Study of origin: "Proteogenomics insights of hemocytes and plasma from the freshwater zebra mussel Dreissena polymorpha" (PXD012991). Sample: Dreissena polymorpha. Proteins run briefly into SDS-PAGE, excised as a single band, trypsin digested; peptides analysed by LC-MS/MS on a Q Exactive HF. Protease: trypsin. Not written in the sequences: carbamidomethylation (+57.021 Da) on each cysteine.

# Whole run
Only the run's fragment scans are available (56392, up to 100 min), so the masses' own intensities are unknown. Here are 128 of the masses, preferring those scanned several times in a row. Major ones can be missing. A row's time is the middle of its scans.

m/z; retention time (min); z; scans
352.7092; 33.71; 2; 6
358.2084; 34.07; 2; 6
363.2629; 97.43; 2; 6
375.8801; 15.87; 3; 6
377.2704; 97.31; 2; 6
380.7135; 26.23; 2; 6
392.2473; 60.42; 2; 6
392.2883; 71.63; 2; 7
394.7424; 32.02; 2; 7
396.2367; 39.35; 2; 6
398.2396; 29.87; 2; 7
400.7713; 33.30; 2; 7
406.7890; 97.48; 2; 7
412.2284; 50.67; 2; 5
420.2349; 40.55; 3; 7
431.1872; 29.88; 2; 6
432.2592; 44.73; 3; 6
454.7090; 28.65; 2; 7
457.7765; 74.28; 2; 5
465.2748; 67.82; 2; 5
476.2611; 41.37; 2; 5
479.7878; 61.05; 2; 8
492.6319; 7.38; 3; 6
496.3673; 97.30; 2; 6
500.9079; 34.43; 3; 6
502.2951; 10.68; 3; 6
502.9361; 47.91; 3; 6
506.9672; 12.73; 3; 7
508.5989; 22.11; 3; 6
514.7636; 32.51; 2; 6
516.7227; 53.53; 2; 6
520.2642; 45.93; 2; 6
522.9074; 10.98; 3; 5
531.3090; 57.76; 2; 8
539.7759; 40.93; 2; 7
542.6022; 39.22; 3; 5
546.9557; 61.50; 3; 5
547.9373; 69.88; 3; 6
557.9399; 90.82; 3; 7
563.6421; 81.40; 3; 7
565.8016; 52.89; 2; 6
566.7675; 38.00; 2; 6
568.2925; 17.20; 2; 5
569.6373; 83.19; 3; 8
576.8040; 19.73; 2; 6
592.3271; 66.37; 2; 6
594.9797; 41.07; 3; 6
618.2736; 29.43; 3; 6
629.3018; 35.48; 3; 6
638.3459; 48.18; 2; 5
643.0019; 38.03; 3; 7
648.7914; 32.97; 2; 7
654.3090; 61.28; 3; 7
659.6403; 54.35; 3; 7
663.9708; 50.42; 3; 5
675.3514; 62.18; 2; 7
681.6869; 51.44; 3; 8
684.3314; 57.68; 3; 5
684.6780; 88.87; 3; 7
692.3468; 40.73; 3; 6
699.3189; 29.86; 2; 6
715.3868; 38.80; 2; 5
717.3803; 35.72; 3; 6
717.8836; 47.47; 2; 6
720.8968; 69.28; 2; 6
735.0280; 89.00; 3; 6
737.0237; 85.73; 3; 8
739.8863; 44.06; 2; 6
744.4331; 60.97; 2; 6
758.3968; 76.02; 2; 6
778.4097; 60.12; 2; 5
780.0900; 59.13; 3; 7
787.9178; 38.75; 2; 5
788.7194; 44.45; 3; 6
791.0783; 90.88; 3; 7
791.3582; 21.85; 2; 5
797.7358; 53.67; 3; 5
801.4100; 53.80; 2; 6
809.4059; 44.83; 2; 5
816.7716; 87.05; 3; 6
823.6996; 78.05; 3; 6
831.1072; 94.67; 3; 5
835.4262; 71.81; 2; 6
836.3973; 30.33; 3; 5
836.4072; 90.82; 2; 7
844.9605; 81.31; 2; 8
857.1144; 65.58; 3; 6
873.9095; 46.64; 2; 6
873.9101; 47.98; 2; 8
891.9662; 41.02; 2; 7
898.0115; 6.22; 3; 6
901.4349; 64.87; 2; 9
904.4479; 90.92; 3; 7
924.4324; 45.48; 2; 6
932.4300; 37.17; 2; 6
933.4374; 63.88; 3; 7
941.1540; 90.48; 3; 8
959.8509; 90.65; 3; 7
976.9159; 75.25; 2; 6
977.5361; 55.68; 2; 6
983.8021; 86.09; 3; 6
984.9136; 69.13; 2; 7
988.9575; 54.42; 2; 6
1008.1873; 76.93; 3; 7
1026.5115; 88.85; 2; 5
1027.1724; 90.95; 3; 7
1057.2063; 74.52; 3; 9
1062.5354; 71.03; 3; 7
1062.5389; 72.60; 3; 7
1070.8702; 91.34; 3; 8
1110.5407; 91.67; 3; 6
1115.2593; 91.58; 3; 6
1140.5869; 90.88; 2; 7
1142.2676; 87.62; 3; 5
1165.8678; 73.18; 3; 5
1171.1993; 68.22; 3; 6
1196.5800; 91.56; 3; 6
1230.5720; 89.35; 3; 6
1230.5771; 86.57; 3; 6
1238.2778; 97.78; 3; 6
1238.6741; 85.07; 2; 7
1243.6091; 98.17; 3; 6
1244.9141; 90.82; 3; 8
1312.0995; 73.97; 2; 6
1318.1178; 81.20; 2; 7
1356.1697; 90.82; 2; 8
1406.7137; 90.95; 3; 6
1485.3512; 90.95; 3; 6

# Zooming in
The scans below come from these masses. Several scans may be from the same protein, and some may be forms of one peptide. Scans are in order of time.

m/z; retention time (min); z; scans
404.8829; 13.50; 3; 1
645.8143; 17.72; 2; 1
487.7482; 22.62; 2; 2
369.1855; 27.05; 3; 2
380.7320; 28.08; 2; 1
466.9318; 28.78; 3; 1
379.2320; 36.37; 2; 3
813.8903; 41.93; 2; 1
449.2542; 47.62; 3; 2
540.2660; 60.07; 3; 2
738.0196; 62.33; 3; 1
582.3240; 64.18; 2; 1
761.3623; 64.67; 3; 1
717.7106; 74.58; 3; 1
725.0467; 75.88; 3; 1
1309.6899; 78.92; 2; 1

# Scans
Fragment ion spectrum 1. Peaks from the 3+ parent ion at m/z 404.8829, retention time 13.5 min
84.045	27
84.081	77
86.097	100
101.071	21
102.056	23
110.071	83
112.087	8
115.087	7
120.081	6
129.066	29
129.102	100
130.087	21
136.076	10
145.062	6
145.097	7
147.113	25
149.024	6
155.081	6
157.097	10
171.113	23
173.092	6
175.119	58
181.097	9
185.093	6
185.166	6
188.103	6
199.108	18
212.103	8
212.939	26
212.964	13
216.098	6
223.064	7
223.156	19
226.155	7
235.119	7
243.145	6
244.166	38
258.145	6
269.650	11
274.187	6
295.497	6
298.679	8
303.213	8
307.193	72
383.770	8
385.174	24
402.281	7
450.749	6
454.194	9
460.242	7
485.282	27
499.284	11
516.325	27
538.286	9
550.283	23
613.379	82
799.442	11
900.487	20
Explained peaks: y1-H2O (129.102); y5 (613.379); Imm-K-NH3 (84.081); y5²⁺ (307.193); b2 (129.066); y4 (516.325); y1 (147.113); internal PTAD (385.174); a2 (101.071); y1-NH3 (130.087); y8 (900.487); y7 (799.442); y5-NH3²⁺ (298.679); y2 (303.213); Imm-R-NH3 (112.087); y3 (402.281); y8²⁺ (450.749); b3 (216.098); a3 (188.103)
Putative IDs:
- AGSPTADPNVRK | 0.99

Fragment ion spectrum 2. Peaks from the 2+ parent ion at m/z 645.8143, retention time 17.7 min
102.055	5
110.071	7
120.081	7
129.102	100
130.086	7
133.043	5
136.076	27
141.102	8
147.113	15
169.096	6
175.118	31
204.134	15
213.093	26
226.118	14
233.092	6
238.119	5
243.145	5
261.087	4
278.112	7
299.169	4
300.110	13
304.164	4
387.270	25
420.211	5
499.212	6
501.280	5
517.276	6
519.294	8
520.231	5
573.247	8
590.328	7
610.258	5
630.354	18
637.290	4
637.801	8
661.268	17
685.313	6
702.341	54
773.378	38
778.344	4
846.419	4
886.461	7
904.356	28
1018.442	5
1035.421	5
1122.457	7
Explained peaks: y1 (175.118); b7 (904.356); y3 (387.270); y5 (630.354); b5 (661.268); b2-NH3 (300.110); a1 (133.043); y7 (846.419)
Putative IDs:
- CRQTDQDIVR | 0.65
- something unlisted | 0.35
Likely co-fragmented peptide: YNKLAPANTDGK, 2+, precursor 646.34. Ions: y1 (147.113); y2 (204.134); b2 (278.112); b4 (519.294); b5 (590.328); y7 (702.341); y8 (773.378); y9 (886.461)

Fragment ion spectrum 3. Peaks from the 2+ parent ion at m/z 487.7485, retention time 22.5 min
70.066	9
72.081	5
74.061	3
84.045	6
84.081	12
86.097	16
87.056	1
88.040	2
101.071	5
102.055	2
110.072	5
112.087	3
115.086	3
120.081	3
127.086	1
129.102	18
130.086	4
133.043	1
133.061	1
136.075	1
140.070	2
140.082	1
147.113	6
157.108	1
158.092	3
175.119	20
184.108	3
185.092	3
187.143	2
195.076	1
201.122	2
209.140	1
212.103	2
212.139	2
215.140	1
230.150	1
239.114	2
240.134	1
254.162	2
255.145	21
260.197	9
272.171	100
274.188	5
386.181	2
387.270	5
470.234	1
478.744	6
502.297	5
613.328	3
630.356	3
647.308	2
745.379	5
Explained peaks: y1 (175.119); Imm-L/I (86.097); p-H2O²⁺ (478.744); Imm-Q-NH3 (84.045); y3 (387.270); y4 (502.297); a1 (101.071); Imm-V (72.081); y2 (274.188); y6 (745.379); Imm-T (74.061); y1-NH3 (158.092); Imm-R-NH3 (112.087); y5 (630.356); y5-NH3 (613.328); Imm-D (88.040); b2-H2O (212.103); y1-H2O (157.108)
Putative IDs:
- QTDQDIVR | 0.99

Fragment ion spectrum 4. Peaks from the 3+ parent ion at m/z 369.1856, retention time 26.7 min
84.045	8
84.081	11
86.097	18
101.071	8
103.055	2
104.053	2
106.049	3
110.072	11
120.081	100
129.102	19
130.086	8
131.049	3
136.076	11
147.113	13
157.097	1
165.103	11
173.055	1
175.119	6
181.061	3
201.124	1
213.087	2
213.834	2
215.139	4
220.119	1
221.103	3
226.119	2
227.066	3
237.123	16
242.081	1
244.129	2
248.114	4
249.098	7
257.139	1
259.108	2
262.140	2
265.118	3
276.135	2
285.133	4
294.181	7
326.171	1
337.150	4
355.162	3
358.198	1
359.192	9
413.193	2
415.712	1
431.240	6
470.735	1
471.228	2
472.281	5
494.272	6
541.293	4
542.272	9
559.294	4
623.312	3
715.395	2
Explained peaks: Imm-F (120.081); y1-H2O (129.102); y1 (147.113); Imm-K-NH3 (84.081); Imm-H (110.072); y4-NH3 (542.272); Imm-Q (101.071); Imm-Q-NH3 (84.045); y1-NH3 (130.086); y2 (294.181); y3 (431.240); internal HF (285.133); y4 (559.294); y8-NH3²⁺ (471.228); b2-NH3 (259.108); internal QHF (413.193); b2 (276.135); y6 (715.395); internal GV (157.097); internal DG (173.055); y6²⁺ (358.198); y8-H2O²⁺ (470.735); y7²⁺ (415.712); internal HF-CO (257.139)
Putative IDs:
- FQDGVQHFK | 0.99

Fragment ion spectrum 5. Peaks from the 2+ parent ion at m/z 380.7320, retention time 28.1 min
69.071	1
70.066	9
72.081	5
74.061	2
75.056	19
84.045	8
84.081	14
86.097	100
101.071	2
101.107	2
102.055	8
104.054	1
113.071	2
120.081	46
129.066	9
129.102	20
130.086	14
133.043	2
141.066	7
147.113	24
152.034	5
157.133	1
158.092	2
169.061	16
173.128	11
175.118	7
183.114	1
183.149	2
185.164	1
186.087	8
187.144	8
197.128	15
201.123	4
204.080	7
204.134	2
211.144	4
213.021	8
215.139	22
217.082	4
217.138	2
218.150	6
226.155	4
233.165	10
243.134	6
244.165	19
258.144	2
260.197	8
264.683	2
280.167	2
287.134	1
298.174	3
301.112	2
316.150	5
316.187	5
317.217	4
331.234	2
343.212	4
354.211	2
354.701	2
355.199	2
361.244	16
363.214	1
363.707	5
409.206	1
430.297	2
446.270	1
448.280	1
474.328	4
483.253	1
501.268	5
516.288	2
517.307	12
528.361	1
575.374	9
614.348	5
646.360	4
Explained peaks: Imm-L/I (86.097); y1 (147.113); y1-H2O (129.102); b2-NH3 (169.061); y3 (361.244); y1-NH3 (130.086); Imm-K-NH3 (84.081); y5 (575.374); y2 (260.197); b2 (186.087); Imm-Q-NH3 (84.045); b5 (501.268); internal TIT (316.187); b6 (614.348); y6-H2O²⁺ (343.212); y4 (474.328); internal TIT-H2O (298.174); Imm-Q (101.071); a2 (158.092); Imm-T (74.061); Imm-K (101.107); b5-H2O (483.253); b3 (287.134)
Putative IDs:
- GQTITLK | 0.95

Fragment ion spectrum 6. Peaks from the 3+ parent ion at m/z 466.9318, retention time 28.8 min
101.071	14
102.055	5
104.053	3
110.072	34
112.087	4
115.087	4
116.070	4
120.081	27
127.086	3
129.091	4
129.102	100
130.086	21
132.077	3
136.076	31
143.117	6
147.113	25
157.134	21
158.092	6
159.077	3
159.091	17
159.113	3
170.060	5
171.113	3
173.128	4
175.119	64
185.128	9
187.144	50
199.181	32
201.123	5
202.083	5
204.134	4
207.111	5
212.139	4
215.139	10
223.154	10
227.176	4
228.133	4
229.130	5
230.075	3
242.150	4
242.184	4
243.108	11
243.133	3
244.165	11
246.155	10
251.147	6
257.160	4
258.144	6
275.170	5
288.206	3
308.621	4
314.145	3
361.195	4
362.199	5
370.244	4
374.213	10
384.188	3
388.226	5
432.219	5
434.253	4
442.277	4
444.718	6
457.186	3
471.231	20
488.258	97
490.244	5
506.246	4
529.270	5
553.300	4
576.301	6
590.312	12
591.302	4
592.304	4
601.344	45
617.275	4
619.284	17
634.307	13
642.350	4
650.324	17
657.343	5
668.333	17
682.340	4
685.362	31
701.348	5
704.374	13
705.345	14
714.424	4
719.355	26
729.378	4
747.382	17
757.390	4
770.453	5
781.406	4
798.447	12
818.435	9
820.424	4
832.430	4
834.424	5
Explained peaks: y4 (488.258); y1 (175.119); y5 (601.344); b6 (685.362); y4-NH3 (471.231); b6-NH3 (668.333); Imm-Q (101.071); b7 (798.447); y3 (374.213); y2 (246.155); y1-NH3 (158.092); y2-NH3 (229.130); a7 (770.453); Imm-R-NH3 (112.087); b2 (242.184); b3 (370.244); y6 (714.424); internal NQA (314.145)
Putative IDs:
- KIQNSNLLNQAR | 0.99

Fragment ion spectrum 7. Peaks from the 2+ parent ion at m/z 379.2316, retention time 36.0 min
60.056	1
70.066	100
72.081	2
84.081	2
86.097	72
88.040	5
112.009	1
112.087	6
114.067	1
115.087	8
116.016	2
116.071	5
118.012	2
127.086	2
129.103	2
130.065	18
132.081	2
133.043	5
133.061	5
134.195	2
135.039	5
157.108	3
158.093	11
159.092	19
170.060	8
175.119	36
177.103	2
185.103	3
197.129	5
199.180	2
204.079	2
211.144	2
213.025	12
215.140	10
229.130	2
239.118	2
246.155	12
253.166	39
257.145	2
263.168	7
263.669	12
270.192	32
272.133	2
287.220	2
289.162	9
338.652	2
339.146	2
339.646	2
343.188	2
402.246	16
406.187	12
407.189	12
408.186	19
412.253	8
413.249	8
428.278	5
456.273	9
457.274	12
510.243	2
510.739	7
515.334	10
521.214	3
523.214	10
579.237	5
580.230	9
Explained peaks: none
Putative IDs: unassigned

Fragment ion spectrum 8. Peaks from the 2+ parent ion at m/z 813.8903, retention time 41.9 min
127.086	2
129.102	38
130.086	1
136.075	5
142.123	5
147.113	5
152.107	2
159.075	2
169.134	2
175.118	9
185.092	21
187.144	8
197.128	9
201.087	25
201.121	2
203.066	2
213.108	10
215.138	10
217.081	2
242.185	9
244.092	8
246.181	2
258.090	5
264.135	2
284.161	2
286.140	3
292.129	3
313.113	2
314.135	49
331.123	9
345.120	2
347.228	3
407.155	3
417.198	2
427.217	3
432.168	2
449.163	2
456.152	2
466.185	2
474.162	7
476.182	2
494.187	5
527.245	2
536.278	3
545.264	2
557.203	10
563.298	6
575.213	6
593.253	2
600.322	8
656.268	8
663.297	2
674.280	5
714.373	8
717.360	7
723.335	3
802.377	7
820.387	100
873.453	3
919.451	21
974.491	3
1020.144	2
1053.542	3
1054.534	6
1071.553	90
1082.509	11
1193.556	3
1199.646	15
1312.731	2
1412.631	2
Explained peaks: y7 (820.387); y1-H2O (129.102); y8 (919.451); y9 (1082.509); b2 (215.138); b2-H2O (197.128); internal SDQ (331.123); a2 (187.144); internal PCSE (474.162); y7-H2O (802.377); y5 (563.298); internal PCSET (575.213); Imm-Y (136.075); internal PCSETV (674.280); y1 (147.113); internal SDQY (494.187); y3 (347.228); internal DQY (407.155); y6 (723.335); y10-NH3 (1193.556); b4 (417.198); y2 (246.181); internal SDQ-H2O (313.113); internal TSDQ (432.168); internal PCS (345.120); b3-H2O (284.161); y12 (1412.631); b5 (545.264); y11²⁺ (663.297); b5-H2O (527.245); y1-NH3 (130.086)
Putative IDs:
- LTSDQYVPCSETVK | 0.99

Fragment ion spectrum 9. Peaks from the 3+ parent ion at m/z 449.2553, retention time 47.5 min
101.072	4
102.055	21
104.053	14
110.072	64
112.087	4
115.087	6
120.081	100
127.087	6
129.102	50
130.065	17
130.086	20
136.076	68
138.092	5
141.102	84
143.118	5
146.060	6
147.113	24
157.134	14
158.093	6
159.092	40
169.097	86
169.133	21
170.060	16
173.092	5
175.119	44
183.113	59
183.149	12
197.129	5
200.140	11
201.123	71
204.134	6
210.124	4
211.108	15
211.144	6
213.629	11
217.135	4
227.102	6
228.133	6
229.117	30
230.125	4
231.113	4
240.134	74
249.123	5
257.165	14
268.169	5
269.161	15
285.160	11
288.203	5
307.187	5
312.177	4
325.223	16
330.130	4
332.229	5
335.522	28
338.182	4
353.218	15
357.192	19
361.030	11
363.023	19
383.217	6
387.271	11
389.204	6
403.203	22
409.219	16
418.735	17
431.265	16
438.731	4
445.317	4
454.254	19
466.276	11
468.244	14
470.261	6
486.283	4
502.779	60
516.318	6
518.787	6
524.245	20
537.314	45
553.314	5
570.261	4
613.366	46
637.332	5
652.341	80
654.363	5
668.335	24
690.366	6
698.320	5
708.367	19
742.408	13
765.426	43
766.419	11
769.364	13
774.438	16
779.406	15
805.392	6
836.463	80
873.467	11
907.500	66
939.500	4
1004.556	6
Explained peaks: y5 (652.341); y7 (836.463); internal PAA (240.134); a2 (201.123); Imm-Y (136.076); y8 (907.500); y9²⁺ (502.779); y1-H2O (129.102); y4 (537.314); y6 (765.426); b2 (229.117); y9³⁺ (335.522); y1 (147.113); a1 (102.055); y1-NH3 (130.086); y8²⁺ (454.254); y7²⁺ (418.735); y4²⁺ (269.161); internal IPAA (353.218); b2-H2O (211.108); internal PAAID (468.244); y3 (466.276); y9 (1004.556); y6²⁺ (383.217); Imm-R-NH3 (112.087)
Putative IDs:
- EVIPAAIDAYRK | 0.99

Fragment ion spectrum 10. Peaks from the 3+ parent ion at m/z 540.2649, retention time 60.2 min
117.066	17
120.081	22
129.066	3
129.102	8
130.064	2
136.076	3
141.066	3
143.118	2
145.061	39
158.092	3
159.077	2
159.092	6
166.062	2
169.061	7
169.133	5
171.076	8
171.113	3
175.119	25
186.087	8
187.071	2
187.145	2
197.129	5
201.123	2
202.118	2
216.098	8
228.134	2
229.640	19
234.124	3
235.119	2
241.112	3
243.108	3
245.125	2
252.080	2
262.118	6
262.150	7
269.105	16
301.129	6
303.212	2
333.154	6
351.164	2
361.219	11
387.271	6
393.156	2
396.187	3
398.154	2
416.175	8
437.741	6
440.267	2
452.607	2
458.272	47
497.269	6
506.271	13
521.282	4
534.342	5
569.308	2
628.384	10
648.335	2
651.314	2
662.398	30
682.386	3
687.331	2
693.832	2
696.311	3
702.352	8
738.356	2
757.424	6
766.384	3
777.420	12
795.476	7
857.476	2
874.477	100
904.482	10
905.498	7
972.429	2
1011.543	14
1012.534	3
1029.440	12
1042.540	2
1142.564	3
Explained peaks: y8 (874.477); b2 (145.061); y6 (662.398); y1 (175.119); Imm-F (120.081); a2 (117.066); internal MH (269.105); y9 (1011.543); y9²⁺ (506.271); y7 (777.420); b3 (216.098); y12²⁺ (702.352); internal FMH (416.175); internal AN (186.087); internal ANF (333.154); y3 (387.271); y8²⁺ (437.741); y9-H2O²⁺ (497.269); internal NF (262.118); y4 (534.342); internal GA (129.066); y1-NH3 (158.092); internal MH-CO (241.112); y10 (1142.564); internal NF-CO (234.124); internal GAN (243.108); y14²⁺ (766.384); internal HP (235.119); internal NFM (393.156); y12-NH3²⁺ (693.832)
Putative IDs:
- SGANFMHPDGAFLVR | 0.99

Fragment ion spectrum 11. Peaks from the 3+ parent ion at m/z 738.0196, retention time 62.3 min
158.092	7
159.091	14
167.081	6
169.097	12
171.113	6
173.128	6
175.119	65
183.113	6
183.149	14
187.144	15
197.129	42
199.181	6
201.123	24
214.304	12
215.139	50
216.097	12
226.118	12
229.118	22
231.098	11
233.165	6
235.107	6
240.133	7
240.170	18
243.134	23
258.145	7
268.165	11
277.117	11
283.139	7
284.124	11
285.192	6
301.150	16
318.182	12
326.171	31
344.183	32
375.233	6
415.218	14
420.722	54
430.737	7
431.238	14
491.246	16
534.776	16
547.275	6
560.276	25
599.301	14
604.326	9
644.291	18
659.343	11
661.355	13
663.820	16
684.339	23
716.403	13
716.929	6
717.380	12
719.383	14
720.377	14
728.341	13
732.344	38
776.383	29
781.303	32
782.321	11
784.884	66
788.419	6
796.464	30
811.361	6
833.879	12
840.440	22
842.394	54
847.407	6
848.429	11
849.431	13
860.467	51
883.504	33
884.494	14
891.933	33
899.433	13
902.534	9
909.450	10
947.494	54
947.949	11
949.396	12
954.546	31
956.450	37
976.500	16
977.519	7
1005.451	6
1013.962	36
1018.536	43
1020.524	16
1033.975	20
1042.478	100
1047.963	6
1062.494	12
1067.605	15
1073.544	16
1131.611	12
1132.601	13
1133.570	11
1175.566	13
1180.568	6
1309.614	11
Explained peaks: y16²⁺ (1042.478); y11²⁺ (784.884); y1 (175.119); y5²⁺ (420.722); y12²⁺ (842.394); internal IE-CO (215.139); p-NH3³⁺ (732.344); y14²⁺ (956.450); y15²⁺ (1013.962); y13²⁺ (891.933); y11-NH3²⁺ (776.383); internal EV-CO (201.123); internal IE (243.134); y4 (684.339); y5 (840.440); internal EV (229.118); y16-NH3²⁺ (1033.975); b6 (644.291); y9²⁺ (663.820); b3 (301.150); y7²⁺ (534.776); Imm-W (159.091); y8²⁺ (599.301); y10²⁺ (728.341); b2-NH3 (169.097); y12-NH3²⁺ (833.879); y9-NH3 (1309.614); y14-NH3²⁺ (947.949); b3-NH3 (284.124); b3-H2O (283.139); y1-NH3 (158.092); y3 (547.275); y8-NH3 (1180.568); y15-NH3²⁺ (1005.451)
Putative IDs:
- KGDEVDIEEEIDRHWWR | 0.99

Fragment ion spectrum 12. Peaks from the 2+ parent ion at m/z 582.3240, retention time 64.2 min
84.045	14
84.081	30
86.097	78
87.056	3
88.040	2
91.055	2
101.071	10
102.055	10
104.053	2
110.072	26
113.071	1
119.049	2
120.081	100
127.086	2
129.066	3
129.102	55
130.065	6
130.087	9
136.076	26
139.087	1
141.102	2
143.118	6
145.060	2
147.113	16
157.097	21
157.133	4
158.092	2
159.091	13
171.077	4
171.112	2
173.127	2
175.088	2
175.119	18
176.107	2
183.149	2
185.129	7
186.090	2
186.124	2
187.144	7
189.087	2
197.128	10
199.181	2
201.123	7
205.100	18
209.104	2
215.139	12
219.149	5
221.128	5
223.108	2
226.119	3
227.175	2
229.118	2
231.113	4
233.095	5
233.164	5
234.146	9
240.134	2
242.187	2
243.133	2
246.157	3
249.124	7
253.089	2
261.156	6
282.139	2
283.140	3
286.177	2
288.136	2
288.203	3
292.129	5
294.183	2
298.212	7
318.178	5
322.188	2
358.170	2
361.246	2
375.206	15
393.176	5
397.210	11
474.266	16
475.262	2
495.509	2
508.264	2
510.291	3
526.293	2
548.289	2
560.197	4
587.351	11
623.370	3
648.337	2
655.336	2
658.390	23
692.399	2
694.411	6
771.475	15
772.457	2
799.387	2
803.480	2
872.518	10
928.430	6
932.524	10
Explained peaks: Imm-F (120.081); Imm-L/I (86.097); y1-H2O (129.102); Imm-K-NH3 (84.081); y7 (658.390); y5 (474.266); y1 (147.113); y8 (771.475); y6 (587.351); y9 (872.518); y1-NH3 (130.087); internal LAI (298.212); y2 (261.156); b3 (292.129); y3 (318.178); b4 (393.176); Imm-N (87.056); y10²⁺ (510.291); internal TLA (286.177); b2 (145.060); y6²⁺ (294.183); y4-NH3 (358.170)
Putative IDs:
- SGFTLAIVGGNK | 0.99

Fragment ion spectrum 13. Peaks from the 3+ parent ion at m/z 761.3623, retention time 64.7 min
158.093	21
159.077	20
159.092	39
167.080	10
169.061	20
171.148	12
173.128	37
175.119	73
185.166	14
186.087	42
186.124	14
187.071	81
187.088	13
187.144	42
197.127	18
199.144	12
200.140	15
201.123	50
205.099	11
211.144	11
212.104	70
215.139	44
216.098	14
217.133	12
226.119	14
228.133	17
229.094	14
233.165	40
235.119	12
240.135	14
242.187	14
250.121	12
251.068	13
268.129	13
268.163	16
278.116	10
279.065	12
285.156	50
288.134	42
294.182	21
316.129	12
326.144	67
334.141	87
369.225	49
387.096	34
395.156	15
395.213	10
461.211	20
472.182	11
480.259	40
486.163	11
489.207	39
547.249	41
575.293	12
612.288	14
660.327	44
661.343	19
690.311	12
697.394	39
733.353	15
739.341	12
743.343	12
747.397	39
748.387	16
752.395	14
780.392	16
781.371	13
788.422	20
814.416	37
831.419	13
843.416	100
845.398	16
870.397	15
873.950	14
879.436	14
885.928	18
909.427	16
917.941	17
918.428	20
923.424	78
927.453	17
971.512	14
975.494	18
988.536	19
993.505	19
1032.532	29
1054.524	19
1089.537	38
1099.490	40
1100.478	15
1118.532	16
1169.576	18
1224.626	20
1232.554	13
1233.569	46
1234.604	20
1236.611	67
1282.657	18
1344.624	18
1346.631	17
Explained peaks: y6 (843.416); b3 (334.141); b2 (187.071); internal PNN (326.144); y9 (1233.569); y3 (480.259); internal PNNY (489.207); Imm-W (159.092); y2 (294.182); b2-H2O (169.061); a2 (159.077); y10-CH4SO (1282.657); y9-CH4SO (1169.576); y14-CH4SO²⁺ (885.928); y14²⁺ (917.941); y8 (1118.532); y14-NH3²⁺ (909.427); y7 (971.512); b3-H2O (316.129)
Putative IDs:
- EGFIPNNYIDM[+15.9949]KPHEWFK picked at isotope +1 | 0.55
- EGFIPNN[+0.9840]YIDM[+15.9949]KPHEWFK | 0.25
- EGFIPN[+0.9840]NYIDM[+15.9949]KPHEWFK | 0.15

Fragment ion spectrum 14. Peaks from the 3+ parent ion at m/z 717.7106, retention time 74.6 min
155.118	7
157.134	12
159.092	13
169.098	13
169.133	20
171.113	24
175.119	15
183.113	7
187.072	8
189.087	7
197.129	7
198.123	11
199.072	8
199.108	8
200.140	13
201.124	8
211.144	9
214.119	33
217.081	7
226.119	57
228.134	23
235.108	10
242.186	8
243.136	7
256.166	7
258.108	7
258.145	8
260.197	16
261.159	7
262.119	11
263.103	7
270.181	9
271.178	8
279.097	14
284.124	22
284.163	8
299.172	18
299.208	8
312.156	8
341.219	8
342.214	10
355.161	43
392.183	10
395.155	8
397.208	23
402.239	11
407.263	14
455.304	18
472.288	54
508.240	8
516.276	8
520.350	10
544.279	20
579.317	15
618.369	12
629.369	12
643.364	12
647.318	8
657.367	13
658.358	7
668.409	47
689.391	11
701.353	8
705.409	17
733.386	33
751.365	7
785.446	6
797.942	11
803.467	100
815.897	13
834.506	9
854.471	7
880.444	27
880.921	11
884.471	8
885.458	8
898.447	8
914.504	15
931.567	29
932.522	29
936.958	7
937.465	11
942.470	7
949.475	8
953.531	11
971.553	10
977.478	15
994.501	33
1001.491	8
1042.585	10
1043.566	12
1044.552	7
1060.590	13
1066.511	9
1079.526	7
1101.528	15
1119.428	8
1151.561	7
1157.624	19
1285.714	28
Explained peaks: y7 (803.467); internal PQE (355.161); b9 (994.501); internal AAA (214.119); b7 (733.386); y8 (932.522); b8 (880.444); internal PGEL (397.208); internal EPG (284.124); internal PGELF (544.279); y10 (1157.624); b5 (455.304); y2 (260.197); y8-H2O (914.504); y10²⁺ (579.317); b9-NH3 (977.478); y3 (407.263); b2 (200.140); internal PGELFL (657.367); b6 (618.369); y7²⁺ (402.239); y6-NH3 (689.391); b17-H2O²⁺ (937.465); y4 (520.350); internal LYD (392.183); b4 (342.214); y2-H2O (242.186); y12-NH3²⁺ (701.353); b3 (271.178); b2-NH3 (183.113); internal AAL (256.166); y7-H2O (785.446)
Putative IDs:
- KAAALYDFNPQEPGELFLK | 0.99

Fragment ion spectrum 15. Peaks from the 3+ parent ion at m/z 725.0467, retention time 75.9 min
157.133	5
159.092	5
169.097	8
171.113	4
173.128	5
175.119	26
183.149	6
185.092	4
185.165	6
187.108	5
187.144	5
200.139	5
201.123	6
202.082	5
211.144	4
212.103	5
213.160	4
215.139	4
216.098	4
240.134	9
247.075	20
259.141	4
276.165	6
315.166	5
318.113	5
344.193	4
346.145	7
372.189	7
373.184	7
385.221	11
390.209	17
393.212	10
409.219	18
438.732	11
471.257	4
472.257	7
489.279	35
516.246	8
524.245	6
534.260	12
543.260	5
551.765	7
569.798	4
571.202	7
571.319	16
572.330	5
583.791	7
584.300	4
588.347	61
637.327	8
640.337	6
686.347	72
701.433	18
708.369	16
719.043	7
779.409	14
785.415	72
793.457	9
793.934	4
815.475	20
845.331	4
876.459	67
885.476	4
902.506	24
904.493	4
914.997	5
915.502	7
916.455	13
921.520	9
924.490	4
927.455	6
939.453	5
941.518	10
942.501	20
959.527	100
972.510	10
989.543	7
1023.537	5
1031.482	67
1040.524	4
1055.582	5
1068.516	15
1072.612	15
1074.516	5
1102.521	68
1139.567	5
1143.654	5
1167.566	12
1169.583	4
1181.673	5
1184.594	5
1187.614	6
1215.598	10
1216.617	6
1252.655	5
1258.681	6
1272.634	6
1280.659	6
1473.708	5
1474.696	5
Explained peaks: y8 (876.459); y1 (175.119); y3 (409.219); y7²⁺ (390.209); y6 (708.369); y7 (779.409); b10-NH3 (1167.566); b9-H2O²⁺ (534.260); internal VRE (385.221); y8²⁺ (438.732); y17²⁺ (972.510); internal PAA (240.134); y14²⁺ (793.457); y5 (637.327); b5-NH3 (571.202); p-H2O³⁺ (719.043); b10-H2O²⁺ (583.791); y9 (989.543); y16²⁺ 13C (915.502); y4 (524.245); b11-NH3 (1280.659); b11-H2O²⁺ (640.337); b8-NH3 (939.453); y16²⁺ (914.997); b2-H2O (212.103); b9²⁺ (543.260); b10 (1184.594)
Putative IDs:
- QTDQDIVREVIPAAIDAYR | 0.99

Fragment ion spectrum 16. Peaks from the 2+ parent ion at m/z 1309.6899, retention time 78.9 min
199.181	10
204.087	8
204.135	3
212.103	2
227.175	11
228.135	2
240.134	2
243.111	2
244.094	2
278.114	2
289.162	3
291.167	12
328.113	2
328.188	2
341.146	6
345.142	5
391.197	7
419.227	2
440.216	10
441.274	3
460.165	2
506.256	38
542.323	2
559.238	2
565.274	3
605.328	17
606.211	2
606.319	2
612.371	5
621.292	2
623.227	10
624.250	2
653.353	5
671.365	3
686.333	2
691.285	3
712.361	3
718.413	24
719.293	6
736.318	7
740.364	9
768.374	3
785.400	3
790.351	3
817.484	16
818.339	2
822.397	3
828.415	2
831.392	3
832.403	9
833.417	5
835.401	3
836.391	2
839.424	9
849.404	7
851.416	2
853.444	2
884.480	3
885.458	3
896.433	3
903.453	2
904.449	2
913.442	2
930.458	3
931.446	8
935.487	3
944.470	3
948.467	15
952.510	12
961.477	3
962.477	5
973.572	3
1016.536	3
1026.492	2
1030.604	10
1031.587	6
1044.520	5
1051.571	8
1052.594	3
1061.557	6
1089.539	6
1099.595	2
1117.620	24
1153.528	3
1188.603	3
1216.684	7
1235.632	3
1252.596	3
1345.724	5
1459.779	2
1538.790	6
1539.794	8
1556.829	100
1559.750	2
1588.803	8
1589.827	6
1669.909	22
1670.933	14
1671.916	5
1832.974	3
Explained peaks: y16 (1556.829); y5 (506.256); y7 (718.413); y12 (1117.620); y17 (1669.909); y6 (605.328); y8 (817.484); b8 (948.467); y3 (291.167); b2 (227.175); a2 (199.181); y11 (1030.604); internal PNEV (440.216); y16-NH3 (1539.794); b8-NH3 (931.446); y13 (1216.684); internal NYL (391.197); internal PNE (341.146); b9 (1061.557); b9-NH3 (1044.520); b6-H2O (653.353); y14 (1345.724); internal TEN (345.142); b4 (441.274); b8-H2O (930.458); b7-NH3 (768.374); b6 (671.365); y18 (1832.974); y2 (204.135); y10 (973.572); b7 (785.400); internal DTEN (460.165); y15 (1459.779); y4 (419.227); internal NY (278.114); b5 (542.323); internal EN (244.094); y12-H2O (1099.595); internal LVD (328.188); internal PN (212.103)
Putative IDs:
- LLVDTENYLPNEVSGGVVLVSQSGK picked at isotope +1 | 0.99

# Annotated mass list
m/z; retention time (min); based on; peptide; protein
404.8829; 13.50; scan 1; AGSPTADPNVRK; Growth factor receptor-bound protein 2 (A0A9D4RHJ1)
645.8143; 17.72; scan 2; CRQTDQDIVR (uncertain); V-type proton ATPase subunit E (A0A9D4HSQ5), if the peptide is right
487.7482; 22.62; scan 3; QTDQDIVR; V-type proton ATPase subunit E (A0A9D4HSQ5)
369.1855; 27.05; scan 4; FQDGVQHFK; Growth factor receptor-bound protein 2 (A0A9D4RHJ1)
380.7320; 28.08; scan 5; GQTITLK; Growth factor receptor-bound protein 2 (A0A9D4RHJ1)
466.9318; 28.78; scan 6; KIQNSNLLNQAR; V-type proton ATPase subunit E (A0A9D4HSQ5)
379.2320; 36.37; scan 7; not assigned; -
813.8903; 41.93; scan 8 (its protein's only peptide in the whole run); LTSDQYVPCSETVK; MARVEL domain-containing protein (A0A9D4BU05) (rests on one peptide)
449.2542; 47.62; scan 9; EVIPAAIDAYRK; V-type proton ATPase subunit E (A0A9D4HSQ5)
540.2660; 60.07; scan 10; SGANFMHPDGAFLVR; Growth factor receptor-bound protein 2 (A0A9D4RHJ1)
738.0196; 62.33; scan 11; KGDEVDIEEEIDRHWWR; Growth factor receptor-bound protein 2 (A0A9D4RHJ1)
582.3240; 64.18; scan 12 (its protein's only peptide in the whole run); SGFTLAIVGGNK; Kelch domain containing 4 (A0A9D4BP30) (rests on one peptide)
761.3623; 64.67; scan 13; EGFIPNNYIDM[+15.9949]KPHEWFK picked at isotope +1 (uncertain); Growth factor receptor-bound protein 2 (A0A9D4RHJ1)
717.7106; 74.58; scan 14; KAAALYDFNPQEPGELFLK; Growth factor receptor-bound protein 2 (A0A9D4RHJ1)
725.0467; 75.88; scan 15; QTDQDIVREVIPAAIDAYR; V-type proton ATPase subunit E (A0A9D4HSQ5)
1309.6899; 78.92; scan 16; LLVDTENYLPNEVSGGVVLVSQSGK picked at isotope +1; V-type proton ATPase subunit E (A0A9D4HSQ5)

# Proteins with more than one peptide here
- Scans 1, 4, 5, 10, 11, 13 and 14: 7 peptides of Growth factor receptor-bound protein 2 (DPMN_030915, A0A9D4RHJ1). These scans cover residues 45-62, 78-92, 107-115, 149-155 and 162-208 of its 246 residues.
- Scans 3, 6, 9, 15 and 16: 5 peptides of V-type proton ATPase subunit E (DPMN_054015, A0A9D4HSQ5). These scans cover residues 69-80, 138-157 and 167-191 of its 228 residues. Scan 2 may belong here too.